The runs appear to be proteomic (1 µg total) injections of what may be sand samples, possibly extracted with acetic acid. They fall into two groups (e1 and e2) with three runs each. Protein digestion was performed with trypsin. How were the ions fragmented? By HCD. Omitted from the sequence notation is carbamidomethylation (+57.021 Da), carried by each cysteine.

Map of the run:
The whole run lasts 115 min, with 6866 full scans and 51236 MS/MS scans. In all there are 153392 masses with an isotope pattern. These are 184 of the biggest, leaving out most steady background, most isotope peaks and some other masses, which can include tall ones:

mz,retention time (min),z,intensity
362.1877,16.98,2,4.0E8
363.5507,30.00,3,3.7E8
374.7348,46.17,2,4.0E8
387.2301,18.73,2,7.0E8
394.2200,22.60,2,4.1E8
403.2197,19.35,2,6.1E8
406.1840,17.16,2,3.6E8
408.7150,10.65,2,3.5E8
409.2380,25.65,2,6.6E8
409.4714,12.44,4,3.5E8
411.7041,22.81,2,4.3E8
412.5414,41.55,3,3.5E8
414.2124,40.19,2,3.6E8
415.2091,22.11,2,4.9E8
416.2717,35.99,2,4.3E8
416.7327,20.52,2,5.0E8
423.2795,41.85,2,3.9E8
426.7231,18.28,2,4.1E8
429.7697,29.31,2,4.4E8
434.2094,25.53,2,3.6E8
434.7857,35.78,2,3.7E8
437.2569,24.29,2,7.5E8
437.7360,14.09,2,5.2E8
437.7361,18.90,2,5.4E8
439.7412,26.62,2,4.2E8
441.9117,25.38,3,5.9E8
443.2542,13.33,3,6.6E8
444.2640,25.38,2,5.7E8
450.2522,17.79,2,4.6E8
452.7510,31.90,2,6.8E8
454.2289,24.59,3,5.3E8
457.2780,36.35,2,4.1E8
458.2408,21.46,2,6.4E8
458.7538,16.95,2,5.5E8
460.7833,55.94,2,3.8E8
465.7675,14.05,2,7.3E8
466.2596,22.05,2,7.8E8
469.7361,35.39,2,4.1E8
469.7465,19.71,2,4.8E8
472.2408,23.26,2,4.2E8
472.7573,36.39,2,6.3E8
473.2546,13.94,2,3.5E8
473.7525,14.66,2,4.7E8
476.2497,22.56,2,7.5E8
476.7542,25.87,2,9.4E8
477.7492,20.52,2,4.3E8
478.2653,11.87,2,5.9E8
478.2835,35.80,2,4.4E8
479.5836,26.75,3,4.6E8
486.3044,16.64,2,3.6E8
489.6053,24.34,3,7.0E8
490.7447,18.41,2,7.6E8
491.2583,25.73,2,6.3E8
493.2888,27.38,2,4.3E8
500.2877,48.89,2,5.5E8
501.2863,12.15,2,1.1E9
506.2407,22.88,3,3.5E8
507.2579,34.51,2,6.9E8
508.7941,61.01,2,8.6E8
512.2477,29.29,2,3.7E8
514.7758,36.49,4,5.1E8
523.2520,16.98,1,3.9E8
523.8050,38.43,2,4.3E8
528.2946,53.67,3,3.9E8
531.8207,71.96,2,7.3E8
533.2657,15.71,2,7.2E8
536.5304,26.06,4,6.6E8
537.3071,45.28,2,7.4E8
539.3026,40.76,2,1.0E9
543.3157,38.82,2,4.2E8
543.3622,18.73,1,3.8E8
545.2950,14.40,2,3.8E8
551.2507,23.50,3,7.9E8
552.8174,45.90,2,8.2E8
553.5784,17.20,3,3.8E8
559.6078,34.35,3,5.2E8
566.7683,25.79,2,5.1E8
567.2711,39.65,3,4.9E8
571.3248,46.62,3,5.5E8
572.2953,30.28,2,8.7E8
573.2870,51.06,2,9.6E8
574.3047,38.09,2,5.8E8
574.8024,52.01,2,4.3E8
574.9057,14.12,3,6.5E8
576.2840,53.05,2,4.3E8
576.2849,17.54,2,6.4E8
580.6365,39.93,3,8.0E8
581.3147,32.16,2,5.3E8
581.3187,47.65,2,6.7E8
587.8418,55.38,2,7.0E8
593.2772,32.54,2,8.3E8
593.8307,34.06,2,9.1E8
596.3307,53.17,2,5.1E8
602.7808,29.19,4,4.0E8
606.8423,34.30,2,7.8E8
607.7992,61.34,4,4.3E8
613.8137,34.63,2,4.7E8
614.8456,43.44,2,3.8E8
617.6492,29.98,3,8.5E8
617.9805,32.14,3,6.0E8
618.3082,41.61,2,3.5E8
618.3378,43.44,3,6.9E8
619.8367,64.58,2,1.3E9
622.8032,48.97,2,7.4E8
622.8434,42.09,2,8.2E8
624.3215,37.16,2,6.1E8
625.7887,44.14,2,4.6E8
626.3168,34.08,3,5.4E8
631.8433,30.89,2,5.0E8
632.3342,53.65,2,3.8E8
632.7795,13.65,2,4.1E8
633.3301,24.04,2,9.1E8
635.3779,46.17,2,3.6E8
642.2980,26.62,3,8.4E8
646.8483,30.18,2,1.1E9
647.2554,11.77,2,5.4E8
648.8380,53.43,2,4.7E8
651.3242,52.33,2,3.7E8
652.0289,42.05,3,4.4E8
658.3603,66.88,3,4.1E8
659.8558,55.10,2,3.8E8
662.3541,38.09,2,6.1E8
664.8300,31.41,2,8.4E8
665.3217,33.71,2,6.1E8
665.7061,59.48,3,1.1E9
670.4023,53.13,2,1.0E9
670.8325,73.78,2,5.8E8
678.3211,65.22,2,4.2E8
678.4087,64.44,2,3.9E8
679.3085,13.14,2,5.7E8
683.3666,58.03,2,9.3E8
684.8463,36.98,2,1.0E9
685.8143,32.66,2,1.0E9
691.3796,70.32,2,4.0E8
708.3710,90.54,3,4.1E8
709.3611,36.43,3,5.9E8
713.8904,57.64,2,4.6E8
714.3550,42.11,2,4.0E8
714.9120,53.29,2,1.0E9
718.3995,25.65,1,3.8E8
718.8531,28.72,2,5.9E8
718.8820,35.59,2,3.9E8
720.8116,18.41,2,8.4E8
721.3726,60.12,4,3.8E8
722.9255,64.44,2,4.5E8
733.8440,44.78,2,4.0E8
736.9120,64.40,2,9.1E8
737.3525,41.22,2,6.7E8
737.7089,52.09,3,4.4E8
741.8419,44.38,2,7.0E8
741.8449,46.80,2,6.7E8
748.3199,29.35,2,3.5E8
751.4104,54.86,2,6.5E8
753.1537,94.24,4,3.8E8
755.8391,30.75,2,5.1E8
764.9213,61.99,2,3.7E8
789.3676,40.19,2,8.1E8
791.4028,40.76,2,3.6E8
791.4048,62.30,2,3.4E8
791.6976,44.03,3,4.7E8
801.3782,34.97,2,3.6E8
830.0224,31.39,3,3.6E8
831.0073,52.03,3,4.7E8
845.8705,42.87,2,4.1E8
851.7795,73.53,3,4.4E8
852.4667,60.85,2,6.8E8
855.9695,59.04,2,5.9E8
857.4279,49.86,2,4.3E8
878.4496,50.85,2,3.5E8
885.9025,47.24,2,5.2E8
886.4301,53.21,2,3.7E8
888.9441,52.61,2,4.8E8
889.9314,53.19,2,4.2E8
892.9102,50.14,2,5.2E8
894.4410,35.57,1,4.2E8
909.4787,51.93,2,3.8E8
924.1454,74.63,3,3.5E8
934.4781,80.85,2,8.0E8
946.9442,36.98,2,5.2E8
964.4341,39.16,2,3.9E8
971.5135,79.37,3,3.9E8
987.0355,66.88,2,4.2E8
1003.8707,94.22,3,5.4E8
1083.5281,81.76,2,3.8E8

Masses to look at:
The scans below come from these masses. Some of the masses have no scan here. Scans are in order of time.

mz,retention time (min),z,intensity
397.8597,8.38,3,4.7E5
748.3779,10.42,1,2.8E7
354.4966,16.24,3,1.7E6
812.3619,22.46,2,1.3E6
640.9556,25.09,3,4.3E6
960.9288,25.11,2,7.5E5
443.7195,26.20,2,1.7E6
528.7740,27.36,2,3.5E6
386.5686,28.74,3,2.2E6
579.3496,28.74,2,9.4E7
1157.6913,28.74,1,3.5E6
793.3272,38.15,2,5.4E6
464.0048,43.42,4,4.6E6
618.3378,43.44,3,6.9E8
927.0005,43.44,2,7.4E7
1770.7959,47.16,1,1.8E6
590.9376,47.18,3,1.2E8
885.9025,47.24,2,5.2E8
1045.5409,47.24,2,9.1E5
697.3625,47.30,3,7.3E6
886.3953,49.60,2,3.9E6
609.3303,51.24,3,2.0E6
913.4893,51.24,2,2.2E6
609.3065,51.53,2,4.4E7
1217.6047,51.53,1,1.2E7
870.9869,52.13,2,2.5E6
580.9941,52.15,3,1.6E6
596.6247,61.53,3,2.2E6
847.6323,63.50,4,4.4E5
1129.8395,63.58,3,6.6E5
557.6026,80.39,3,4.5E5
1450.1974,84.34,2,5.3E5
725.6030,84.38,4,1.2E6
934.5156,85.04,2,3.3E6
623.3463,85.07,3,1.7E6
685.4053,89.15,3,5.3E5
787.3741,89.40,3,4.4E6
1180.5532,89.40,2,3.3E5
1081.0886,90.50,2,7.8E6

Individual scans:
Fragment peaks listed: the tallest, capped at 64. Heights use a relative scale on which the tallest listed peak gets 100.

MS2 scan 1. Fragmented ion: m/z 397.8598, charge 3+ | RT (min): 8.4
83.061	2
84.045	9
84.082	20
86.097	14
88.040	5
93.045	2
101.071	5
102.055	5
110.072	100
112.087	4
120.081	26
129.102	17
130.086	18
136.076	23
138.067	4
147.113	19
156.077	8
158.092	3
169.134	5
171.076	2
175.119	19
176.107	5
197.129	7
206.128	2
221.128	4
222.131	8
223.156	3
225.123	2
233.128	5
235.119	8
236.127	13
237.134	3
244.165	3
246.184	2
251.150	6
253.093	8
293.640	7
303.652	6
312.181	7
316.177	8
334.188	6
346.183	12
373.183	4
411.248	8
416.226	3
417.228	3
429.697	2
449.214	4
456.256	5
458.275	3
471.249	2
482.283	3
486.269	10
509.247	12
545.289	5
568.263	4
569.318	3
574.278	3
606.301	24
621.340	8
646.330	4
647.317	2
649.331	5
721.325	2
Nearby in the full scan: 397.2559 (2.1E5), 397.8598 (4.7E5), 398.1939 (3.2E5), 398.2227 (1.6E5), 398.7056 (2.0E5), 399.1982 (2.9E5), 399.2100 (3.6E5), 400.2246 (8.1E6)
Interpretation: HPVHDPYGNR
Match probability: 99%
Ions assigned:
| m/z | ion |
|---|---|
| 110.072 | immonium H |
| 606.301 | y5 |
| 136.076 | immonium Y |
| 175.119 | y1 |
| 236.127 | b4++ |
| 509.247 | y4 |
| 346.183 | y3 |
| 316.177 | b3-H2O |
| 235.119 | b2 |
| 253.093 | HD internal |
| 197.129 | PV internal |
| 293.640 | b5++ |
| 334.188 | b3 |
| 303.652 | y5++ |
| 88.040 | immonium D |
| 169.134 | PV-CO internal |
| 112.087 | immonium R-NH3 |
| 449.214 | PVHD internal |
| 568.263 | b5-H2O |
| 237.134 | VH internal |
| 158.092 | y1-NH3 |
| 429.697 | y7++ |
| 471.249 | b4 |
| 721.325 | y6 |

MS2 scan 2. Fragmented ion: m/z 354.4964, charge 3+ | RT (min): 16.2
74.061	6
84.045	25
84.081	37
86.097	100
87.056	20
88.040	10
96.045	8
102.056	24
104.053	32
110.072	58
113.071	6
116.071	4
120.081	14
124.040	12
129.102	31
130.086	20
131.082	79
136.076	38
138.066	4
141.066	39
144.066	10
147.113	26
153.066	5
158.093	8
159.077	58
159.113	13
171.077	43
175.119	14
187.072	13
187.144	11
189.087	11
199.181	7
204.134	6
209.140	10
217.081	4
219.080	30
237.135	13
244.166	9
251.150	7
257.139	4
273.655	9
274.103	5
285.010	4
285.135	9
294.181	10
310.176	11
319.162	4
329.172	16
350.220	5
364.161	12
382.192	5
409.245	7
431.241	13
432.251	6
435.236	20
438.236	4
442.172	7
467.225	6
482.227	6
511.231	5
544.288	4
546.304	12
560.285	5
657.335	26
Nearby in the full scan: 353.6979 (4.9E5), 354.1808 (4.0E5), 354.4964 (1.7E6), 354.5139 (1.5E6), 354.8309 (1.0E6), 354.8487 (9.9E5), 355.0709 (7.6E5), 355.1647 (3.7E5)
Interpretation: SADMPEHFK
Match probability: 99%
Ions assigned:
| m/z | ion |
|---|---|
| 131.082 | a2 |
| 159.077 | b2 |
| 110.072 | immonium H |
| 141.066 | b2-H2O |
| 84.081 | immonium K-NH3 |
| 104.053 | immonium M |
| 129.102 | y1-H2O |
| 147.113 | y1 |
| 657.335 | y5 |
| 84.045 | immonium E-H2O |
| 102.056 | immonium E |
| 130.086 | y1-NH3 |
| 329.172 | y5++ |
| 120.081 | immonium F |
| 431.241 | y3 |
| 364.161 | PEH internal |
| 294.181 | y2 |
| 88.040 | immonium D |
| 74.061 | y1++ |
| 511.231 | PEHF internal |
| 274.103 | b3 |
| 560.285 | y4 |

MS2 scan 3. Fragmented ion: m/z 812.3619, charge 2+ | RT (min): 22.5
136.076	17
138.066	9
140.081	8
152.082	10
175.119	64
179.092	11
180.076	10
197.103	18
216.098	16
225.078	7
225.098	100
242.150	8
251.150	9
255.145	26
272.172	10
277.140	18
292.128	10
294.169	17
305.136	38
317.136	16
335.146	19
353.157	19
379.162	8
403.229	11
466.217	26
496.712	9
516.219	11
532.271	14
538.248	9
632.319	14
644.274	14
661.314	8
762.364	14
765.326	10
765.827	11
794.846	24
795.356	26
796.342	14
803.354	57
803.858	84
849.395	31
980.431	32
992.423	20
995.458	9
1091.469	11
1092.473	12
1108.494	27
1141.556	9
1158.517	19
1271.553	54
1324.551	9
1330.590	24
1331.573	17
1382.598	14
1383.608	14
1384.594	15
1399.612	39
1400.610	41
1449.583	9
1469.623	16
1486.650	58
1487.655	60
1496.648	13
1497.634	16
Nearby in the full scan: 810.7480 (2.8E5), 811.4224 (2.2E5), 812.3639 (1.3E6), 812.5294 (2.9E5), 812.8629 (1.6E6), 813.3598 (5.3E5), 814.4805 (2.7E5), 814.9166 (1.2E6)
Interpretation: HSQYQMSTEEIDR
Match probability: 99%
Ions assigned:
| m/z | ion |
|---|---|
| 225.098 | b2 |
| 803.858 | precursor-H2O++ M+1 |
| 175.119 | y1 |
| 1487.655 | y12 M+1 |
| 1486.650 | y12 |
| 803.354 | precursor-H2O++ |
| 1271.553 | y10 |
| 1400.610 | y11 M+1 |
| 1399.612 | y11 |
| 980.431 | y8 |
| 849.395 | y7 |
| 1108.494 | y9 |
| 335.146 | b3-H2O |
| 353.157 | b3 |
| 197.103 | a2 |
| 136.076 | immonium Y |
| 1469.623 | y12-NH3 |
| 216.098 | SQ internal |
| 1383.608 | y11-NH3 M+1 |
| 532.271 | y4 |
| 1382.598 | y11-NH3 |
| 644.274 | b5 |
| 762.364 | y6 |
| 1092.473 | y9-NH3 M+1 |
| 1091.469 | y9-NH3 |
| 516.219 | b4 |
| 403.229 | y3 |
| 292.128 | QY internal |
| 1449.583 | b12 |
| 661.314 | y5 |
| 379.162 | b6-H2O++ |

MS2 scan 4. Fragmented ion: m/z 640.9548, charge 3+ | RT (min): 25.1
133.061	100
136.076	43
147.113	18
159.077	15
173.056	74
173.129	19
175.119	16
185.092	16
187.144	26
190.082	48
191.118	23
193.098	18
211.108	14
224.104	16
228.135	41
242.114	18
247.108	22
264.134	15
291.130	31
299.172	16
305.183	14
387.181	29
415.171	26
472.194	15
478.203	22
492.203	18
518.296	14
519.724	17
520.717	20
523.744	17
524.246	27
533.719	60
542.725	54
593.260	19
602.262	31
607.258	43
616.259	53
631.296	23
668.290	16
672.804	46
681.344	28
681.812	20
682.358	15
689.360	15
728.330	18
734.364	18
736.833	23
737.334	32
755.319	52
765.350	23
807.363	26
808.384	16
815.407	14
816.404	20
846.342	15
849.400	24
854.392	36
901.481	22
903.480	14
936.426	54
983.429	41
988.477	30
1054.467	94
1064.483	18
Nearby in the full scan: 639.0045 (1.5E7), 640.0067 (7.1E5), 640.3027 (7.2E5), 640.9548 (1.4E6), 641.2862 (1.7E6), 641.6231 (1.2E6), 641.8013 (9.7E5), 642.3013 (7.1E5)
Interpretation: GYGHGGTESHTFLQGTTGN
Match probability: 99%
Ions assigned:
| m/z | ion |
|---|---|
| 133.061 | y1 |
| 173.056 | y2-NH3 |
| 533.719 | b11-H2O++ |
| 542.725 | b11++ |
| 616.259 | b12++ |
| 190.082 | y2 |
| 672.804 | b13++ |
| 136.076 | immonium Y |
| 607.258 | b12-H2O++ |
| 737.334 | b14++ M+1 |
| 291.130 | y3 |
| 387.181 | a4 |
| 415.171 | b4 |
| 807.363 | b16-NH3++ |
| 736.833 | b14++ |
| 765.350 | b15++ |
| 492.203 | b10++ |
| 193.098 | a2 |
| 728.330 | b14-NH3++ |
| 299.172 | LQG internal |
| 159.077 | GT internal |
| 472.194 | b5 |
| 846.342 | b9 |

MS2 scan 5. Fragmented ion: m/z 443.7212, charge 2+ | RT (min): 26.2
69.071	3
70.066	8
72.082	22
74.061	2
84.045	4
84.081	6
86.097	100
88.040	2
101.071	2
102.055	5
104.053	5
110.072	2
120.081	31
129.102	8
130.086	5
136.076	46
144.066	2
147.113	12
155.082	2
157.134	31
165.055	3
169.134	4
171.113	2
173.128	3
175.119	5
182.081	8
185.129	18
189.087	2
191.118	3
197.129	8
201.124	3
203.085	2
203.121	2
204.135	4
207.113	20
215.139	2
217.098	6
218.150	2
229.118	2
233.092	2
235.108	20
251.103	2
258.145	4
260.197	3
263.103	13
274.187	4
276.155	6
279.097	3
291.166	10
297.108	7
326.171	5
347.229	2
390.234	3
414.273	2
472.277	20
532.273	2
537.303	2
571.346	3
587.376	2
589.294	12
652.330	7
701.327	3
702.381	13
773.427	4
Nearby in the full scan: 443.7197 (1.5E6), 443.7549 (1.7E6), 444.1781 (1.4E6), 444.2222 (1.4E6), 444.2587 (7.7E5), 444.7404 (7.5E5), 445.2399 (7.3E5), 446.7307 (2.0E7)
Interpretation: AYDFVSGK
Match probability: 99%
Ions assigned:
| m/z | ion |
|---|---|
| 136.076 | immonium Y |
| 120.081 | immonium F |
| 72.082 | immonium V |
| 207.113 | a2 |
| 235.108 | b2 |
| 147.113 | y1 |
| 291.166 | y3 |
| 129.102 | y1-H2O |
| 652.330 | y6 |
| 84.081 | immonium K-NH3 |
| 217.098 | b2-H2O |
| 130.086 | y1-NH3 |
| 204.135 | y2 |
| 390.234 | y4 |
| 537.303 | y5 |
| 88.040 | immonium D |
Likely interfering peptide: IAMVPVEK, charge 2, m/z 443.76; its peaks: b2 185.129, y2 276.155, y4 472.277, y5 571.346, y6 702.381, y7 773.427

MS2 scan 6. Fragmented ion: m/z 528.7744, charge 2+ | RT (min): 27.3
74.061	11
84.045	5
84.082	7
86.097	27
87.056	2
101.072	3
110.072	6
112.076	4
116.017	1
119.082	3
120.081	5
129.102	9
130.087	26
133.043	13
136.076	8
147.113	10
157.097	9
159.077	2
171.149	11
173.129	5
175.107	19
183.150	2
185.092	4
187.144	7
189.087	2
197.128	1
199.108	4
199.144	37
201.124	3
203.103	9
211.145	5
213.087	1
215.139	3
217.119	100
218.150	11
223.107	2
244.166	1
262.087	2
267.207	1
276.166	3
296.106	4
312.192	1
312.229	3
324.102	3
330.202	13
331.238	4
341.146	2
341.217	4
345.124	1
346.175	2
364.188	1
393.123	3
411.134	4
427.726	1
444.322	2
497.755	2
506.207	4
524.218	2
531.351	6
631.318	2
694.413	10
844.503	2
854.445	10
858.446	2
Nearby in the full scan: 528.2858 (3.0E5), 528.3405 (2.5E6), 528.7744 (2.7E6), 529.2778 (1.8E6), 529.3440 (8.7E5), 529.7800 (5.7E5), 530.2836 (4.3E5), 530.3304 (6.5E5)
Interpretation: TTCYSLIAK
Match probability: 99%
Ions assigned:
| m/z | ion |
|---|---|
| 86.097 | immonium L/I |
| 130.087 | y1-NH3 |
| 175.107 | a2 |
| 133.043 | immonium C(cam) |
| 74.061 | a1 |
| 218.150 | y2 |
| 854.445 | y7 |
| 147.113 | y1 |
| 694.413 | y6 |
| 203.103 | b2 |
| 129.102 | y1-H2O |
| 136.076 | immonium Y |
| 84.082 | immonium K-NH3 |
| 531.351 | y5 |
| 411.134 | CYS internal |
| 331.238 | y3 |
| 185.092 | b2-H2O |
| 393.123 | CYS-H2O internal |
| 201.124 | y2-NH3 |
| 524.218 | CYSL internal |
| 346.175 | YSL-H2O internal |
| 444.322 | y4 |
| 345.124 | b3-H2O |
| 364.188 | YSL internal |
| 427.726 | y7++ |

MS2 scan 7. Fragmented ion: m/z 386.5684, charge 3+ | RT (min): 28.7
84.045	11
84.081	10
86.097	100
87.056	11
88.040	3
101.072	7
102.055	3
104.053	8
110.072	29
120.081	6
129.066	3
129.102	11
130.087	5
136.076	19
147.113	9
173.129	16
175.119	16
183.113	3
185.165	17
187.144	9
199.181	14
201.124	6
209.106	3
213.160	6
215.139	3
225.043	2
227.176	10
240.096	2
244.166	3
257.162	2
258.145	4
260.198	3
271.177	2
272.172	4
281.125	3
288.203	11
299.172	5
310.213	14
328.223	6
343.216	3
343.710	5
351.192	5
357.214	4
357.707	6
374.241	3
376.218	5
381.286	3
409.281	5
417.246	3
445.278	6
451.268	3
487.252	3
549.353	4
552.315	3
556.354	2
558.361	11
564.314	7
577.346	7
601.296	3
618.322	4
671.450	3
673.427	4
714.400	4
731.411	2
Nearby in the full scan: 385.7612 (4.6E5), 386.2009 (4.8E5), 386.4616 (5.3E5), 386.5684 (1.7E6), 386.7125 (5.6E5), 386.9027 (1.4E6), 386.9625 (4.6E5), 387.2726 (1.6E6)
Interpretation: LLTVINQTQK
Match probability: 99%
Ions assigned:
| m/z | ion |
|---|---|
| 86.097 | immonium L/I |
| 199.181 | a2 |
| 310.213 | b3-H2O |
| 84.045 | immonium Q-NH3 |
| 129.102 | y1-H2O |
| 87.056 | immonium N |
| 84.081 | immonium K-NH3 |
| 227.176 | b2 |
| 147.113 | y1 |
| 101.072 | immonium Q |
| 328.223 | b3 |
| 130.087 | y1-NH3 |
| 409.281 | b4-H2O |
| 376.218 | y3 |
| 258.145 | y2-NH3 |
| 618.322 | y5 |
| 487.252 | y4-NH3 |
| 601.296 | y5-NH3 |
| 731.411 | y6 |
| 257.162 | y2-H2O |

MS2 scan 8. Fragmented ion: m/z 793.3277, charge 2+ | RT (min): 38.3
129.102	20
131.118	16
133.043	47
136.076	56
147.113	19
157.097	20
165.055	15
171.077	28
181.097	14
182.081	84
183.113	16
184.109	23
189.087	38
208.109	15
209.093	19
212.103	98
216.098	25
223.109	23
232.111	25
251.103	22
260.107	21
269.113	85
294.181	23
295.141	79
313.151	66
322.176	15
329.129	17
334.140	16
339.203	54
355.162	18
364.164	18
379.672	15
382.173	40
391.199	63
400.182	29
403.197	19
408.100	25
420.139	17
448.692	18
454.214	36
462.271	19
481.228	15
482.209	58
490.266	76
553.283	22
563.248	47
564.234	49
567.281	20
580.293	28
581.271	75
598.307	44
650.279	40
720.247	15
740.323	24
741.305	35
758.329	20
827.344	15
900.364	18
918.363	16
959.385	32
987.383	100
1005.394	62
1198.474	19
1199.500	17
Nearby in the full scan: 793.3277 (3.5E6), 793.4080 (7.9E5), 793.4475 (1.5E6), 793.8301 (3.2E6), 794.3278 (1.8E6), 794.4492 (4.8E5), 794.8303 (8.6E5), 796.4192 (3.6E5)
Interpretation: QPLCVCCSPNTSY
Match probability: 99%
Ions assigned:
| m/z | ion |
|---|---|
| 987.383 | b8-H2O |
| 212.103 | PN internal |
| 269.113 | y2 |
| 182.081 | y1 |
| 295.141 | PNT-H2O internal |
| 581.271 | b5-NH3 |
| 313.151 | PNT internal |
| 1005.394 | b8 |
| 482.209 | b4-NH3 |
| 136.076 | immonium Y |
| 339.203 | b3 |
| 564.234 | y5-NH3 |
| 563.248 | y5-H2O |
| 133.043 | immonium C(cam) |
| 598.307 | b5 |
| 650.279 | y6-H2O |
| 189.087 | TS internal |
| 741.305 | b6-NH3 |
| 400.182 | SPNT internal |
| 580.293 | b5-H2O |
| 171.077 | TS-H2O internal |
| 232.111 | CV-CO internal |
| 216.098 | NT internal |
| 408.100 | CCS internal |
| 740.323 | b6-H2O |
| 184.109 | PN-CO internal |
| 251.103 | y2-H2O |
| 260.107 | CV internal |
| 758.329 | b6 |
| 209.093 | b2-NH3 |
| 1198.474 | b10-H2O |
| 420.139 | CVC internal |
| 918.363 | b7 |
| 322.176 | b3-NH3 |
| 208.109 | b2-H2O |
| 481.228 | b4-H2O |

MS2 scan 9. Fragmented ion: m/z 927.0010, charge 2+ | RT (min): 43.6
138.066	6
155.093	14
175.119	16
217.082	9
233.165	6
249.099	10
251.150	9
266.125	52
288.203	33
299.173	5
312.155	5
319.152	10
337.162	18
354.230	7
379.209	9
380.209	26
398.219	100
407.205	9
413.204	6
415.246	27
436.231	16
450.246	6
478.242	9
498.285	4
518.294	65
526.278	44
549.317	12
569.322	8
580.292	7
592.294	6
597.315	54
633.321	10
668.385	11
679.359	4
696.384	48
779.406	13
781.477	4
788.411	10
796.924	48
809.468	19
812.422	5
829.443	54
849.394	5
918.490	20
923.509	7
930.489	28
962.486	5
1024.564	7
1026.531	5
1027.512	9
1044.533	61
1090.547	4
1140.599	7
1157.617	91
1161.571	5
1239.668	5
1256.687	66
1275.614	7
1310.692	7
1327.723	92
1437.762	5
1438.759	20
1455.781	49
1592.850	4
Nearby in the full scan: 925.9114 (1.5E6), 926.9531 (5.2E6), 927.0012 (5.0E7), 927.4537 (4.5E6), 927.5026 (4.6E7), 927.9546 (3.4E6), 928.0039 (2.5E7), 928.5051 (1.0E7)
Interpretation: FLHQAVLNTPVDTEIR
Match probability: 99%
Ions assigned:
| m/z | ion |
|---|---|
| 398.219 | b3 |
| 1327.723 | y12 |
| 1157.617 | y10 |
| 1256.687 | y11 |
| 518.294 | y4 |
| 1044.533 | y9 |
| 829.443 | y7 |
| 597.315 | b5 |
| 266.125 | HQ internal |
| 1455.781 | y13 |
| 696.384 | b6 |
| 796.924 | y14++ |
| 526.278 | b4 |
| 288.203 | y2 |
| 930.489 | y8 |
| 380.209 | b3-H2O |
| 918.490 | precursor-NH3++ |
| 1438.759 | y13-NH3 |
| 809.468 | b7 |
| 337.162 | HQA internal |
| 436.231 | HQAV internal |
| 175.119 | y1 |
| 668.385 | a6 |
| 633.321 | y5 |
| 788.411 | y14-NH3++ |
| 251.150 | LH internal |
| 379.209 | LHQ internal |
| 1027.512 | y9-NH3 |
| 569.322 | a5 |
| 1140.599 | y10-NH3 |
| 1310.692 | y12-NH3 |
| 923.509 | b8 |
| 1024.564 | b9 |
| 580.292 | b5-NH3 |
| 233.165 | a2 |
| 413.204 | TPVD internal |
| 450.246 | LHQA internal |
| 312.155 | PVD internal |
| 299.173 | QAV internal |
| 1437.762 | y13-H2O |
| 812.422 | y7-NH3 |
| 1026.531 | y9-H2O |
| 1239.668 | y11-NH3 |
| 679.359 | b6-NH3 |
| 1592.850 | y14 |
| 498.285 | a4 |
| 781.477 | a7 |
Likely interfering peptide: SEITFNAQLEQSTEQK, charge 2, m/z 926.95; its peaks: b2 217.082, y5 592.294, y7 849.394, y8 962.486, y10 1161.571, y11 1275.614

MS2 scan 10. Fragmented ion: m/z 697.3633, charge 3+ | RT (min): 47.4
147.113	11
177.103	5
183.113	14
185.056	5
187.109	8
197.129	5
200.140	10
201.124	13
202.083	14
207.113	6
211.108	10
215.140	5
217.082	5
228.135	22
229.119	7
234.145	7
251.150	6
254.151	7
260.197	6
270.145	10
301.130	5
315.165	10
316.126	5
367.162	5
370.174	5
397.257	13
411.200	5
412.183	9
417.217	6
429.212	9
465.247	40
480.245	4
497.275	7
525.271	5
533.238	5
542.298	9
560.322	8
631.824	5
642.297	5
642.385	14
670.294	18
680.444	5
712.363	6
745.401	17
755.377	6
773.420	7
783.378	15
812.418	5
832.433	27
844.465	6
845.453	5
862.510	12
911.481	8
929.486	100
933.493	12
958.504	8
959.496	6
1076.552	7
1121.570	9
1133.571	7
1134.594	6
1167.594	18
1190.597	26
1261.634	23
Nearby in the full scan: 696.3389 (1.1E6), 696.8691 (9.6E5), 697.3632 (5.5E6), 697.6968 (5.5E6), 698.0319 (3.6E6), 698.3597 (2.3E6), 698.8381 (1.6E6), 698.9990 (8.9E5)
Interpretation: LNSNITSVAGGFPSGQYHLK
Match probability: 99%
Ions assigned:
| m/z | ion |
|---|---|
| 929.486 | y8 |
| 465.247 | y8++ |
| 832.433 | y7 |
| 1190.597 | y11 |
| 1261.634 | y12 |
| 228.135 | b2 |
| 670.294 | PSGQYH internal |
| 745.401 | y6 |
| 202.083 | NS internal |
| 397.257 | y3 |
| 147.113 | y1 |
| 200.140 | a2 |
| 315.165 | b3 |
| 211.108 | b2-NH3 |
| 429.212 | b4 |
| 412.183 | b4-NH3 |
| 542.298 | b5 |
| 560.322 | y4 |
| 911.481 | y8-H2O |
| 187.109 | SV internal |
| 1133.571 | y10 |
| 1076.552 | y9 |
| 260.197 | y2 |
| 712.363 | b7-H2O |
| 251.150 | HL internal |
| 370.174 | PSGQ internal |
| 301.130 | YH internal |
| 197.129 | IT-H2O internal |
| 411.200 | b4-H2O |
| 812.418 | b8-NH3 |
| 533.238 | PSGQY internal |
| 215.140 | IT internal |
| 316.126 | NSN internal |
| 525.271 | b5-NH3 |

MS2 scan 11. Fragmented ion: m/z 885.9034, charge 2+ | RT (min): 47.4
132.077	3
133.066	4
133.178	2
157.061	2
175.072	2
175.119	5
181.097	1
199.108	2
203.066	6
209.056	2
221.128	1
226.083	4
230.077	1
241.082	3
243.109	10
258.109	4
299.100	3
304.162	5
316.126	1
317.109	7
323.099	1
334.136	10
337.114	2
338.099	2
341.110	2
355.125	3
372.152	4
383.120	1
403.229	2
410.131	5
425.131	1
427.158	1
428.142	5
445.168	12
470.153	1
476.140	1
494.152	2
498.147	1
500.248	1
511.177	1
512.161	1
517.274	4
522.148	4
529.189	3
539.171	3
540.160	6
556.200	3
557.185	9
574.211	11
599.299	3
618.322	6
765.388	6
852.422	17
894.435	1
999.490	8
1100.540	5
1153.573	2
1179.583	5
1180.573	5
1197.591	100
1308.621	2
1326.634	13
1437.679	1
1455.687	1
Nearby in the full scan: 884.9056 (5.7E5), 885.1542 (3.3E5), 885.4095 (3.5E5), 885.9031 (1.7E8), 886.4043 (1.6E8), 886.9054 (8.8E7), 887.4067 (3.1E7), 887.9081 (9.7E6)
Interpretation: SDNQEPTFSFTNVER
Match probability: 99%
Ions assigned:
| m/z | ion |
|---|---|
| 1197.591 | y10 |
| 852.422 | y7 |
| 1326.634 | y11 |
| 445.168 | b4 |
| 574.211 | b5 |
| 243.109 | NQ internal |
| 557.185 | b5-NH3 |
| 999.490 | y8 |
| 317.109 | b3 |
| 765.388 | y6 |
| 618.322 | y5 |
| 203.066 | b2 |
| 1100.540 | y9 |
| 428.142 | b4-NH3 |
| 175.119 | y1 |
| 1180.573 | y10-NH3 |
| 304.162 | y2 |
| 1179.583 | y10-H2O |
| 372.152 | NQE internal |
| 258.109 | QE internal |
| 517.274 | y4 |
| 299.100 | b3-H2O |
| 599.299 | y10++ |
| 556.200 | b5-H2O |
| 1308.621 | y11-H2O |
| 403.229 | y3 |
| 199.108 | PT internal |
| 175.072 | a2 |
| 230.077 | DN internal |
| 181.097 | PT-H2O internal |
| 500.248 | y8++ |
| 1437.679 | y12-NH3 |
| 427.158 | b4-H2O |

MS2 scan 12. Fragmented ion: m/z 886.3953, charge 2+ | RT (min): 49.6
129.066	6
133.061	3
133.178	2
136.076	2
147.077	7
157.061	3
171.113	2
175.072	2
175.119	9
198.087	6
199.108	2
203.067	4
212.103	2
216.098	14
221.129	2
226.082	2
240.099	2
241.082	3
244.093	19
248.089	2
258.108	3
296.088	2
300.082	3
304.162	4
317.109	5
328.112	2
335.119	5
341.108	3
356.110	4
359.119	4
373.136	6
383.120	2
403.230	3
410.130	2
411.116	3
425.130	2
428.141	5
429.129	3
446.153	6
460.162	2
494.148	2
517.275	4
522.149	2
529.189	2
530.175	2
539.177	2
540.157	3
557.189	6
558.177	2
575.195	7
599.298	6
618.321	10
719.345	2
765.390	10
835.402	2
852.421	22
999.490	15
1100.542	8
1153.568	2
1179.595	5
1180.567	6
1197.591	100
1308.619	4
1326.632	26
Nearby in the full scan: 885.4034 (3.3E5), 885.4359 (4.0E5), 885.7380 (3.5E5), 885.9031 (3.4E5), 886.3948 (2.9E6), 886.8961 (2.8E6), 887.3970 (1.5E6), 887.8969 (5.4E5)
Against scan 11, this peptide measures about 0.98 Da heavier. Recurring here: that scan's y5, y6, y7, y8, y9, y10, y10++ and y11. Shifted by that mass: that scan's b4 to 446.153, b5 to 575.195.
Interpretation: SDNQ(deam)EPTFSFTNVER
Match probability: 85%
Also possible: SDN(deam)QEPTFSFTNVER, 10%
Too few site-determining ions to place the modification firmly.
Ions assigned for the leading candidate:
| m/z | ion |
|---|---|
| 1197.591 | y10 |
| 1326.632 | y11 |
| 852.421 | y7 |
| 244.093 | NQ(deam) internal |
| 999.490 | y8 |
| 216.098 | TN internal |
| 765.390 | y6 |
| 618.321 | y5 |
| 175.119 | y1 |
| 1100.542 | y9 |
| 575.195 | b5 |
| 599.298 | y10++ |
| 557.189 | b5-H2O |
| 1180.567 | y10-NH3 |
| 198.087 | TN-H2O internal |
| 373.136 | NQ(deam)E internal |
| 446.153 | b4 |
| 428.141 | b4-H2O |
| 317.109 | b3 |
| 1308.619 | y11-H2O |
| 304.162 | y2 |
| 359.119 | DNQ(deam) internal |
| 517.275 | y4 |
| 203.067 | b2 |
| 300.082 | b3-NH3 |
| 429.129 | b4-NH3 |
| 403.230 | y3 |
| 175.072 | a2 |
| 199.108 | PT internal |
| 835.402 | y7-NH3 |
| 171.113 | PT-CO internal |

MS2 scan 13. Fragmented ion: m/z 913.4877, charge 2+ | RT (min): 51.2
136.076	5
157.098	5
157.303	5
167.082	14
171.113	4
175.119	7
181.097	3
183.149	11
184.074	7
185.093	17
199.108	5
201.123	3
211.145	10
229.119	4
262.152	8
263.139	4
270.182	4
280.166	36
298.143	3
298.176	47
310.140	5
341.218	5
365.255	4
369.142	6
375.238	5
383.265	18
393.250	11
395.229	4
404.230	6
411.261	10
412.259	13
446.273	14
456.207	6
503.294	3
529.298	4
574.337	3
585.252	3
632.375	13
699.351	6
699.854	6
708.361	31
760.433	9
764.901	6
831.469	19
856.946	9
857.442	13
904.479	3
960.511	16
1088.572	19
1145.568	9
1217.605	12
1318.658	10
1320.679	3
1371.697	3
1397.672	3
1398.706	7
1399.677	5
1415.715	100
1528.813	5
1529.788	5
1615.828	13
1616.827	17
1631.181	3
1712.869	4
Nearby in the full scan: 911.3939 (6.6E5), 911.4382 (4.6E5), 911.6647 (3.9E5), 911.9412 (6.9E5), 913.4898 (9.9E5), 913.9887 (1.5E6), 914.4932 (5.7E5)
Interpretation: IPSLPTEQEAQSVALSR
Match probability: 99%
Ions assigned:
| m/z | ion |
|---|---|
| 1415.715 | y13 |
| 298.176 | b3 |
| 280.166 | b3-H2O |
| 708.361 | y13++ |
| 1088.572 | y10 |
| 831.469 | y8 |
| 383.265 | a4 |
| 185.093 | PS internal |
| 1616.827 | y15 M+1 |
| 960.511 | y9 |
| 446.273 | y4 |
| 167.082 | PS-H2O internal |
| 1615.828 | y15 |
| 857.442 | y16++ M+1 |
| 632.375 | y6 |
| 1217.605 | y11 |
| 393.250 | b4-H2O |
| 183.149 | a2 |
| 1318.658 | y12 |
| 211.145 | b2 |
| 411.261 | b4 |
| 760.433 | y7 |
| 856.946 | y16++ |
| 262.152 | y2 |
| 175.119 | y1 |
| 764.901 | y14++ |
| 699.854 | y13-NH3++ |
| 456.207 | PTEQ internal |
| 699.351 | y13-H2O++ |
| 157.098 | PS-CO internal |
| 199.108 | PT internal |
| 1528.813 | y14 |
| 375.238 | y3 |
| 171.113 | VA internal |
| 1712.869 | y16 |
| 270.182 | a3 |
| 395.229 | PSLP internal |
| 181.097 | PT-H2O internal |
| 201.123 | SL internal |
| 585.252 | PTEQE internal |
| 904.479 | precursor-H2O++ |

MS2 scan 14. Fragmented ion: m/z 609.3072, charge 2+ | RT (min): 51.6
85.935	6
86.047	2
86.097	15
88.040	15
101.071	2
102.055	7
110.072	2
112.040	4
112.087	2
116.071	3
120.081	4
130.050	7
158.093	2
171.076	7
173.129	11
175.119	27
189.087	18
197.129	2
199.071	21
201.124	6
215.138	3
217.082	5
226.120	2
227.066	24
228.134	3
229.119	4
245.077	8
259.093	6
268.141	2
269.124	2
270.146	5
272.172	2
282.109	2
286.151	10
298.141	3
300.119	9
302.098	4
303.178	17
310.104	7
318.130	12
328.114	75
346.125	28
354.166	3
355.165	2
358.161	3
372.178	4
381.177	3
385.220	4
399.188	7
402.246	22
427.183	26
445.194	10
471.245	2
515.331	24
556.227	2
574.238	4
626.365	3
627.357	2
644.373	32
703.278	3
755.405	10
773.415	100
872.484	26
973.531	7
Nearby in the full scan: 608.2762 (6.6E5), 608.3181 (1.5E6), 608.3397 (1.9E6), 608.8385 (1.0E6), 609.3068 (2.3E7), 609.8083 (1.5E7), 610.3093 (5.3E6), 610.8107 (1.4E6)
Interpretation: (ac)-SDTVEELVQR
Match probability: 99%
Ions assigned:
| m/z | ion |
|---|---|
| 773.415 | y6 |
| 328.114 | b3-H2O |
| 644.373 | y5 |
| 346.125 | b3 |
| 175.119 | y1 |
| 427.183 | b4-H2O |
| 872.484 | y7 |
| 515.331 | y4 |
| 227.066 | b2-H2O |
| 402.246 | y3 |
| 303.178 | y2 |
| 88.040 | immonium D |
| 86.097 | immonium L/I |
| 318.130 | a3 |
| 173.129 | TV-CO internal |
| 445.194 | b4 |
| 286.151 | y2-NH3 |
| 755.405 | y6-H2O |
| 245.077 | b2 |
| 102.055 | a1 |
| 130.050 | b1 |
| 973.531 | y8 |
| 259.093 | EE internal |
| 201.124 | TV internal |
| 217.082 | a2 |
| 229.119 | VE internal |
| 372.178 | EEL internal |
| 574.238 | b5 |
| 385.220 | y3-NH3 |
| 354.166 | EEL-H2O internal |
| 703.278 | b6 |
| 626.365 | y5-H2O |
| 228.134 | VQ internal |
| 358.161 | VEE internal |
| 101.071 | immonium Q |
| 158.093 | y1-NH3 |
| 556.227 | b5-H2O |
| 112.087 | immonium R-NH3 |
| 471.245 | VEEL internal |

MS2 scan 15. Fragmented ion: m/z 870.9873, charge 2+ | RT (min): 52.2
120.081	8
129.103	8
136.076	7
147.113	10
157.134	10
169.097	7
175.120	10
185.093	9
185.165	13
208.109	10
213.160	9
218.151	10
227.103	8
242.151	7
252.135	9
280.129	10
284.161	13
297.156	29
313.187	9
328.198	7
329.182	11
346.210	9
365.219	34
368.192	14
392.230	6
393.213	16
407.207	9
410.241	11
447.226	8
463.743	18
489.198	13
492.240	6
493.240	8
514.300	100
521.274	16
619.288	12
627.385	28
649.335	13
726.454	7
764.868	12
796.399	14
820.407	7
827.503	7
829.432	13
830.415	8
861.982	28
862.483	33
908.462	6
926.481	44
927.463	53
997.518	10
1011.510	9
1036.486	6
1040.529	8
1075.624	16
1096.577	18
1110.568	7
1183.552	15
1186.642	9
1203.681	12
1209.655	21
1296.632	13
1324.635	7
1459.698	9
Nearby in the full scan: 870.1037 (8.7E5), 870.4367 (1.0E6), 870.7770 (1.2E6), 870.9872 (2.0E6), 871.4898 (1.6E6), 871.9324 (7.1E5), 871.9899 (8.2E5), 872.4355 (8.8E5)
Interpretation: QPALQQFTTVLPAQAK
Match probability: 99%
Ions assigned:
| m/z | ion |
|---|---|
| 514.300 | y5 |
| 862.483 | precursor-NH3++ |
| 297.156 | b3 |
| 627.385 | y6 |
| 861.982 | precursor-H2O++ |
| 1096.577 | b10-H2O |
| 521.274 | b5-NH3 |
| 1075.624 | y10 |
| 393.213 | b4-NH3 |
| 796.399 | b7-NH3 |
| 368.192 | PAQA internal |
| 185.165 | VL-CO internal |
| 649.335 | b6-NH3 |
| 1203.681 | y11 |
| 410.241 | b4 |
| 329.182 | y3-NH3 |
| 218.151 | y2 |
| 147.113 | y1 |
| 280.129 | b3-NH3 |
| 208.109 | b2-H2O |
| 997.518 | b9-H2O |
| 213.160 | VL internal |
| 313.187 | ALQ internal |
| 1186.642 | y11-NH3 |
| 346.210 | y3 |
| 120.081 | immonium F |
| 129.103 | y1-H2O |
| 726.454 | y7 |
| 827.503 | y8 |
| 242.151 | LQ internal |
| 169.097 | PA internal |
| 328.198 | y3-H2O |
| 392.230 | b4-H2O |
Likely interfering peptide: SPVYLFTDATASDVEK, charge 2, m/z 871.93; its peaks: b2 185.093, b3 284.161, b4 447.226, y8 820.407, y10 1036.486, y11 1183.552, y12 1296.632, y13 1459.698

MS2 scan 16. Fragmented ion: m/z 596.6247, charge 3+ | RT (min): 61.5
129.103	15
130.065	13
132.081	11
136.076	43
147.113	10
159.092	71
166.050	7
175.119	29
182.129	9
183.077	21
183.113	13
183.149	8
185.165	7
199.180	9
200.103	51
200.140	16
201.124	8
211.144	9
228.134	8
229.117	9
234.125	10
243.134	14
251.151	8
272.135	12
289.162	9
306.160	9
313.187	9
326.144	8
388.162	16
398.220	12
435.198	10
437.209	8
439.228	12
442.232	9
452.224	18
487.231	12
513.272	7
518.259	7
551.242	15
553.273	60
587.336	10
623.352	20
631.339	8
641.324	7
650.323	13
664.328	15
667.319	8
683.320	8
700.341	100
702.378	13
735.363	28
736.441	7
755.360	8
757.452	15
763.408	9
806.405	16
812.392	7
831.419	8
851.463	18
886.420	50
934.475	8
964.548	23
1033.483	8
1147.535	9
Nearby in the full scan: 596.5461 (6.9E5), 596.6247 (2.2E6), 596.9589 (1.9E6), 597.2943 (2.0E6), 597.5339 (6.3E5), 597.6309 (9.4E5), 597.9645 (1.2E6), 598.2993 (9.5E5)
Interpretation: AQIEAQNFWFTYNR
Match probability: 99%
Ions assigned:
| m/z | ion |
|---|---|
| 700.341 | y5 |
| 159.092 | immonium W |
| 553.273 | y4 |
| 200.103 | b2 |
| 886.420 | y6 |
| 136.076 | immonium Y |
| 175.119 | y1 |
| 183.077 | b2-NH3 |
| 452.224 | y3 |
| 243.134 | IE internal |
| 272.135 | y2-NH3 |
| 435.198 | y3-NH3 |
| 313.187 | b3 |
| 1147.535 | y8 |
| 289.162 | y2 |
| 442.232 | b4 |
| 755.360 | b7 |
| 683.320 | y5-NH3 |
| 1033.483 | y7 |
| 513.272 | b5 |
| 641.324 | b6 |
Likely interfering peptide: EHGIVNFGQAALNMMR, charge 3, m/z 596.63; its peaks: y2 306.160, y4 551.242, b6 650.323, y5 664.328, y6 735.363, y7 806.405

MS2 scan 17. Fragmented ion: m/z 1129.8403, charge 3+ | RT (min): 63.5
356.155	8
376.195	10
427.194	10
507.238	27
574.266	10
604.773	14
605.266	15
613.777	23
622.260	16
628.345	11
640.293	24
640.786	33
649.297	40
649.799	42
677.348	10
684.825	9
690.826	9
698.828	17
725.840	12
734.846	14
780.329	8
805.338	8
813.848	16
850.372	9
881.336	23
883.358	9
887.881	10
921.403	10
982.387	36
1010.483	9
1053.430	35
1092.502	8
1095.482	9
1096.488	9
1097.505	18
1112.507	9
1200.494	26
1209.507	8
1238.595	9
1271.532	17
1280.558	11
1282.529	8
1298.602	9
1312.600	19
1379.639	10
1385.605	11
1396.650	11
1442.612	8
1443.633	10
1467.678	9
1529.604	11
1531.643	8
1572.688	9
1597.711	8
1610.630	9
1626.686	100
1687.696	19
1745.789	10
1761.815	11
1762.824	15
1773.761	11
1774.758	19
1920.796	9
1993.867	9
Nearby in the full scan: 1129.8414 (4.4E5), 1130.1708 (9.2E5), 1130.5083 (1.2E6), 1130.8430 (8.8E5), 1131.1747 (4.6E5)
Interpretation: QTFPGHESDINAVAFFPSGNAFATGSDDATCR
Match probability: 99%
Ions assigned:
| m/z | ion |
|---|---|
| 1626.686 | y16 |
| 649.799 | b12++ M+1 |
| 649.297 | b12++ |
| 982.387 | y9 |
| 1053.430 | y10 |
| 640.786 | b12-NH3++ |
| 507.238 | y4 |
| 1200.494 | y11 |
| 640.293 | b12-H2O++ |
| 613.777 | b11++ |
| 881.336 | y8 |
| 1774.758 | y17 M+1 |
| 1271.532 | y12 |
| 698.828 | b13++ |
| 813.848 | y16++ |
| 622.260 | y5 |
| 1762.824 | b16 M+1 |
| 605.266 | b11-NH3++ |
| 604.773 | b11-H2O++ |
| 725.840 | b14-NH3++ |
| 1529.604 | y15 |
| 1280.558 | b12-NH3 |
| 1761.815 | b16 |
| 1773.761 | y17 |
| 1396.650 | b13 |
| 1379.639 | b13-NH3 |
| 427.194 | PSGNA internal |
| 574.266 | PSGNAF internal |
| 1467.678 | b14 |
| 1920.796 | y18 |
| 1096.488 | b10-NH3 M+1 |
| 1095.482 | b10-NH3 |
| 1112.507 | b10 |
| 1209.507 | b11-NH3 |
| 1442.612 | y14 |
| 356.155 | PSGN internal |
| 780.329 | b7-NH3 |
| 1597.711 | b15-NH3 |
| 805.338 | y16-NH3++ |

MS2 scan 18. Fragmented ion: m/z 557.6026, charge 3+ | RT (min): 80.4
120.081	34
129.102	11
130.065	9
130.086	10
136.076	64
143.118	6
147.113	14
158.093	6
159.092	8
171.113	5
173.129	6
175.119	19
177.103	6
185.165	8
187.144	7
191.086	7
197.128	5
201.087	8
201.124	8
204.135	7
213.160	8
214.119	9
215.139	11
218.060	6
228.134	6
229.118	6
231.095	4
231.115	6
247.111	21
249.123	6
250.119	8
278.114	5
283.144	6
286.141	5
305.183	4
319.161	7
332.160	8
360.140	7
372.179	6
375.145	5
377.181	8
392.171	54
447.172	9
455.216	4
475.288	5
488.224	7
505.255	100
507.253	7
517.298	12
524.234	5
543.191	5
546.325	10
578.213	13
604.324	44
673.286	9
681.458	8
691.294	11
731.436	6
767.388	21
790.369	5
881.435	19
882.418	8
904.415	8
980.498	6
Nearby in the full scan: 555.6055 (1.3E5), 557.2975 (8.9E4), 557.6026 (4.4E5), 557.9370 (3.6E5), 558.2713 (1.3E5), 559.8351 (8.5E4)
Interpretation: MSTEEIVNYVLGCR
Match probability: 99%
Ions assigned:
| m/z | ion |
|---|---|
| 505.255 | y4 |
| 136.076 | immonium Y |
| 392.171 | y3 |
| 604.324 | y5 |
| 767.388 | y6 |
| 175.119 | y1 |
| 881.435 | y7 |
| 578.213 | b5 |
| 691.294 | b6 |
| 447.172 | STEE internal |
| 214.119 | VN internal |
| 673.286 | b6-H2O |
| 213.160 | IV internal |
| 377.181 | VNY internal |
| 250.119 | NY-CO internal |
| 185.165 | IV-CO internal |
| 904.415 | b8 |
| 360.140 | TEE internal |
| 191.086 | a2 |
| 488.224 | y4-NH3 |
| 143.118 | LG-CO internal |
| 980.498 | y8 |
| 218.060 | GC internal |
| 372.179 | EEI internal |
| 158.093 | y1-NH3 |
| 790.369 | b7 |
| 278.114 | NY internal |
| 375.145 | y3-NH3 |
| 171.113 | LG internal |

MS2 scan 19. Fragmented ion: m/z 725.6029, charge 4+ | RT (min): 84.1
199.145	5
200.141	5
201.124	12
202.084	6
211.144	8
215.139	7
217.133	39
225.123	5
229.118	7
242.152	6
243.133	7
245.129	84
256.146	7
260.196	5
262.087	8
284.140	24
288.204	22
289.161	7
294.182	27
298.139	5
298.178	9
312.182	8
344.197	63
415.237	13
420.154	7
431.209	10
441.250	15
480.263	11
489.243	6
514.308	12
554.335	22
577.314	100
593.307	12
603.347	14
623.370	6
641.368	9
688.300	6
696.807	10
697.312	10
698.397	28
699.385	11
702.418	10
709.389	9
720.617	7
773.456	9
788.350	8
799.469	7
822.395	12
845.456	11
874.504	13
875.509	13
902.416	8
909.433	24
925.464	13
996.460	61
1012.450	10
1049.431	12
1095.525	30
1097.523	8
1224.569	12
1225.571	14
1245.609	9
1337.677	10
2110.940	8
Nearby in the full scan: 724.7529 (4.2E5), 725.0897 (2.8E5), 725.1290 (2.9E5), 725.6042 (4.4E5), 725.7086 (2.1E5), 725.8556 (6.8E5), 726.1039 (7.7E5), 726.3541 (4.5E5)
Interpretation: AVPFVPISGFNGDNM(ox)LEVSSNMPWFK
Match probability: 90%
Ions assigned:
| m/z | ion |
|---|---|
| 577.314 | y4 |
| 344.197 | VPF internal |
| 996.460 | y8 |
| 1095.525 | y9 |
| 294.182 | y2 |
| 909.433 | y7 |
| 554.335 | PFVPI internal |
| 441.250 | PFVP internal |
| 1225.571 | y10 M+1 |
| 415.237 | b4 |
| 514.308 | b5 |
| 822.395 | y6 |
| 1224.569 | y10 |
| 480.263 | y3 |
| 1337.677 | y11 |
| 431.209 | PWF internal |
| 641.368 | PFVPIS internal |
| 298.178 | PIS internal |
| 289.161 | y4++ |
| 420.154 | SSNM internal |
| 489.243 | M(ox)LEV internal |

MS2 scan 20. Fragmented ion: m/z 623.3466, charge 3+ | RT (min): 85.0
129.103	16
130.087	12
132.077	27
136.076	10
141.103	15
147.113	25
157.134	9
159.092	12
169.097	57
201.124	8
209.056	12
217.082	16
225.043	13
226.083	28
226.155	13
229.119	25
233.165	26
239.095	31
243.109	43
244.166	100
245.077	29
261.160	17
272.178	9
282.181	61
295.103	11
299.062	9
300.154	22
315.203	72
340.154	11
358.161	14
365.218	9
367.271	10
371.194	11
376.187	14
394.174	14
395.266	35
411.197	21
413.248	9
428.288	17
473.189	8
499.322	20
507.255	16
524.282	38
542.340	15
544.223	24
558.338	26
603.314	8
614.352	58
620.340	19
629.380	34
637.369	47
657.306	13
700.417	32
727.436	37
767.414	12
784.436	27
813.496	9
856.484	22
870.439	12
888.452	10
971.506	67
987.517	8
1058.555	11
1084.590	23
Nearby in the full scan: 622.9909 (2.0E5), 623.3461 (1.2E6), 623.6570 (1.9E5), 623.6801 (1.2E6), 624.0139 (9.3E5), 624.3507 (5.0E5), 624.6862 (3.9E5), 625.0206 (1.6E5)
Interpretation: NQPAILFIDEIDAIAPK
Match probability: 99%
Ions assigned:
| m/z | ion |
|---|---|
| 244.166 | y2 |
| 315.203 | y3 |
| 971.506 | y9 |
| 282.181 | PAI internal |
| 614.352 | y6 |
| 169.097 | PA internal |
| 637.369 | b6 |
| 243.109 | b2 |
| 524.282 | b5 |
| 727.436 | y7 |
| 395.266 | PAIL internal |
| 245.077 | DE internal |
| 226.083 | b2-NH3 |
| 784.436 | b7 |
| 233.165 | LF-CO internal |
| 229.119 | ID internal |
| 147.113 | y1 |
| 1084.590 | y10 |
| 300.154 | IDA internal |
| 856.484 | y8 |
| 411.197 | b4 |
| 499.322 | y5 |
| 620.340 | b6-NH3 |
| 261.160 | LF internal |
| 428.288 | y4 |
| 217.082 | DE-CO internal |
| 129.103 | y1-H2O |
| 507.255 | b5-NH3 |
| 141.103 | PA-CO internal |
| 394.174 | b4-NH3 |
| 358.161 | IDE internal |
| 376.187 | FID internal |
| 226.155 | y2-H2O |
| 130.087 | y1-NH3 |
| 767.414 | b7-NH3 |
| 340.154 | IDE-H2O internal |
| 371.194 | DAIA internal |
| 473.189 | DEID internal |
| 201.124 | ID-CO internal |

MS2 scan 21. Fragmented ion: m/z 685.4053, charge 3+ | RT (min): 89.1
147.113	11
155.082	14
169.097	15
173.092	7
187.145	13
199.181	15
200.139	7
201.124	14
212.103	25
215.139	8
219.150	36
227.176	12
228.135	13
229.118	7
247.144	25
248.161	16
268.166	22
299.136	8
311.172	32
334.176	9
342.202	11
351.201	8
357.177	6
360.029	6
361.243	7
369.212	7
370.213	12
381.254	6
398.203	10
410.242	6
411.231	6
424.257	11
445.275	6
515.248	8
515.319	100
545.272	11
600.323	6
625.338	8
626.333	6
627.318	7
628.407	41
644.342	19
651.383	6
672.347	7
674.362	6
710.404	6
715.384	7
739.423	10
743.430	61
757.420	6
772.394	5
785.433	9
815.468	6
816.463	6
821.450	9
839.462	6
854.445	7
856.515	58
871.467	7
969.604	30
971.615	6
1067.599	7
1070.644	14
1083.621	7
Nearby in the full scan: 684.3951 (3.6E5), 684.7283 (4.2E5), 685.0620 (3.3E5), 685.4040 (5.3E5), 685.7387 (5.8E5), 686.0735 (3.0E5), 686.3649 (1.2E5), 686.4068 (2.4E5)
Interpretation: VFSPNVLNLTLIDLPGLTK
Match probability: 99%
Ions assigned:
| m/z | ion |
|---|---|
| 515.319 | y5 |
| 743.430 | y7 |
| 856.515 | y8 |
| 628.407 | y6 |
| 219.150 | a2 |
| 311.172 | PNV internal |
| 969.604 | y9 |
| 247.144 | b2 |
| 212.103 | PN internal |
| 268.166 | LPG internal |
| 644.342 | b6 |
| 248.161 | y2 |
| 199.181 | LI-CO internal |
| 155.082 | PG internal |
| 1070.644 | y10 |
| 201.124 | y4-NH3++ |
| 187.145 | LT-CO internal |
| 228.135 | LN internal |
| 227.176 | LI internal |
| 342.202 | LID internal |
| 147.113 | y1 |
| 424.257 | PNVL internal |
| 545.272 | b5 |
| 398.203 | SPNV internal |
| 334.176 | b3 |
| 215.139 | LT internal |
| 299.136 | SPN internal |
| 229.118 | ID internal |
| 369.212 | PGLT internal |
| 361.243 | y3 |
| 200.139 | LN-CO internal |
| 871.467 | b8 |
| 627.318 | b6-NH3 |
| 854.445 | b8-NH3 |
| 757.420 | b7 |
| 651.383 | PNVLNL internal |
| 626.333 | b6-H2O |

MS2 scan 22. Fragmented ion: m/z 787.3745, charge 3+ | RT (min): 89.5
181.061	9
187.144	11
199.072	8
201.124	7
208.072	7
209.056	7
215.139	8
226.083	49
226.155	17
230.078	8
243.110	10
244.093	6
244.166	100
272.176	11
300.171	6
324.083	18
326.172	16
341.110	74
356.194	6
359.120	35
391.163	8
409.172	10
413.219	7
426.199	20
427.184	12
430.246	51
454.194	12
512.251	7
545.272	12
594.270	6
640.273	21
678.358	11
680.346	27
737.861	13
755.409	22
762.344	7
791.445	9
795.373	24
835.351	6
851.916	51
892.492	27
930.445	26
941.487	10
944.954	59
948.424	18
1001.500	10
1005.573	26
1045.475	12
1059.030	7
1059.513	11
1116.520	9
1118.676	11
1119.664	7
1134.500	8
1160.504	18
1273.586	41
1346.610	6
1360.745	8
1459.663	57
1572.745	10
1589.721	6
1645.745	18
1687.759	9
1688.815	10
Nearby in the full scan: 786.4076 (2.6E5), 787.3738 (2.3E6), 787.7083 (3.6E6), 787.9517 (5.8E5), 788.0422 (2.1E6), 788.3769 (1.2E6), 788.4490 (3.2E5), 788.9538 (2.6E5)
Interpretation: ENDLWLDDFRDWPLDWPK
Match probability: 99%
Ions assigned:
| m/z | ion |
|---|---|
| 244.166 | y2 |
| 341.110 | b3-H2O |
| 944.954 | y14++ |
| 430.246 | y3 |
| 851.916 | y13++ |
| 226.083 | b2-H2O |
| 359.120 | b3 |
| 680.346 | y10++ |
| 795.373 | y12++ |
| 755.409 | y6 |
| 640.273 | b5-H2O |
| 226.155 | y2-H2O |
| 326.172 | PLD internal |
| 737.861 | y11++ |
| 454.194 | b4-H2O |
| 545.272 | y4 |
| 272.176 | LW-CO internal |
| 941.487 | y7 |
| 1001.500 | y15++ |
| 230.078 | ND internal |
| 413.219 | y3-NH3 |
| 512.251 | DWPL internal |
| 300.171 | LW internal |
| 244.093 | b2 |

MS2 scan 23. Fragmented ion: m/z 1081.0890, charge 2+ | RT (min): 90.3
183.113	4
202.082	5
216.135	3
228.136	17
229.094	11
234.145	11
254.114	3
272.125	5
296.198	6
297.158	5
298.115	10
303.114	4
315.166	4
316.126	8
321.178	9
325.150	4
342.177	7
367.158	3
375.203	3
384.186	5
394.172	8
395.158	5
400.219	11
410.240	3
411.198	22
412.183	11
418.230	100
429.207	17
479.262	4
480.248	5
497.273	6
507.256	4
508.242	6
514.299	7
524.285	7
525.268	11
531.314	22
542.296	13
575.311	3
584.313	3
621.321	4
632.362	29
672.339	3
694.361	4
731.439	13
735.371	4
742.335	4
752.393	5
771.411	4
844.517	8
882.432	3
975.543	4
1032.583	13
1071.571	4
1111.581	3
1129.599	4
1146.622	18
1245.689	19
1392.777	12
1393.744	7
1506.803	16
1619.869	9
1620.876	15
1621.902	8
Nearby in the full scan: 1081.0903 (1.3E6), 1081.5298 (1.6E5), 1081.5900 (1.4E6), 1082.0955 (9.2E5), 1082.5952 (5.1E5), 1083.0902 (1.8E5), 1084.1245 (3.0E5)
Interpretation: INNSLLNFVNGMLVTLPSSK
Match probability: 99%
Ions assigned:
| m/z | ion |
|---|---|
| 418.230 | y4 |
| 632.362 | y6 |
| 411.198 | b4-H2O |
| 531.314 | y5 |
| 1245.689 | y12 |
| 1146.622 | y11 |
| 429.207 | b4 |
| 228.136 | b2 |
| 1506.803 | y14 |
| 1620.876 | y15 M+1 |
| 542.296 | b5 |
| 731.439 | y7 |
| 1032.583 | y10 |
| 234.145 | y2 |
| 525.268 | b5-NH3 |
| 400.219 | y4-H2O |
| 412.183 | b4-NH3 |
| 229.094 | NN internal |
| 298.115 | NNS-H2O internal |
| 321.178 | y3 |
| 1619.869 | y15 |
| 316.126 | NNS internal |
| 844.517 | y8 |
| 514.299 | a5 |
| 524.285 | b5-H2O |
| 342.177 | b3 |
| 297.158 | NSL-H2O internal |
| 202.082 | NS internal |
| 752.393 | b7-NH3 |
| 272.125 | PSS internal |
| 303.114 | NGM internal |
| 325.150 | b3-NH3 |
| 315.166 | NSL internal |
| 1129.599 | b10 |
| 216.135 | y2-H2O |
| 254.114 | PSS-H2O internal |
| 1111.581 | b10-H2O |
| 375.203 | LNF internal |

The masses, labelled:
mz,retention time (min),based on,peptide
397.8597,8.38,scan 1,HPVHDPYGNR
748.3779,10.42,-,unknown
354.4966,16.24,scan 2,SADMPEHFK
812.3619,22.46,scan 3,HSQYQMSTEEIDR
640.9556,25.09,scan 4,GYGHGGTESHTFLQGTTGN
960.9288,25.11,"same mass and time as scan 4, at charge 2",GYGHGGTESHTFLQGTTGN
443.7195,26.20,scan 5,AYDFVSGK
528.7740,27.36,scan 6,TTCYSLIAK
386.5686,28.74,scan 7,LLTVINQTQK
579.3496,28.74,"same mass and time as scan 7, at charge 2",LLTVINQTQK
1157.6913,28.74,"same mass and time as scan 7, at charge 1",LLTVINQTQK
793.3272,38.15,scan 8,QPLCVCCSPNTSY
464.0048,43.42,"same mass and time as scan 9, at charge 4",FLHQAVLNTPVDTEIR
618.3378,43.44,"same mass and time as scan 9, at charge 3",FLHQAVLNTPVDTEIR
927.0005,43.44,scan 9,FLHQAVLNTPVDTEIR
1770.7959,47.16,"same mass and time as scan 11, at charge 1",SDNQEPTFSFTNVER
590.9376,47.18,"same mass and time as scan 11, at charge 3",SDNQEPTFSFTNVER
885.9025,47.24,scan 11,SDNQEPTFSFTNVER
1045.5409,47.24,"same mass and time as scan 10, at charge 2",LNSNITSVAGGFPSGQYHLK
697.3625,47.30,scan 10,LNSNITSVAGGFPSGQYHLK
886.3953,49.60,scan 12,SDNQ(deam)EPTFSFTNVER (site uncertain)
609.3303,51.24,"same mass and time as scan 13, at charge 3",IPSLPTEQEAQSVALSR
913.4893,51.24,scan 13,IPSLPTEQEAQSVALSR
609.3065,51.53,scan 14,(ac)-SDTVEELVQR
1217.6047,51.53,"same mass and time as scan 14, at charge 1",(ac)-SDTVEELVQR
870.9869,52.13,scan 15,QPALQQFTTVLPAQAK
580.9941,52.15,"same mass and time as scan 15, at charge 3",QPALQQFTTVLPAQAK
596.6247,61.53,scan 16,AQIEAQNFWFTYNR
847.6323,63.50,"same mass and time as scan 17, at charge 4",QTFPGHESDINAVAFFPSGNAFATGSDDATCR
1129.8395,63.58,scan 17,QTFPGHESDINAVAFFPSGNAFATGSDDATCR
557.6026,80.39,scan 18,MSTEEIVNYVLGCR
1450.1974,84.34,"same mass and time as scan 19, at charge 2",AVPFVPISGFNGDNM(ox)LEVSSNMPWFK
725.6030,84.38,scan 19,AVPFVPISGFNGDNM(ox)LEVSSNMPWFK
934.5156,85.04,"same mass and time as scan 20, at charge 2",NQPAILFIDEIDAIAPK
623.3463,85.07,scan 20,NQPAILFIDEIDAIAPK
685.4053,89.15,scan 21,VFSPNVLNLTLIDLPGLTK
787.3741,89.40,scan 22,ENDLWLDDFRDWPLDWPK
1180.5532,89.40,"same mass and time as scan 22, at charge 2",ENDLWLDDFRDWPLDWPK
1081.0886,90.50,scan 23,INNSLLNFVNGMLVTLPSSK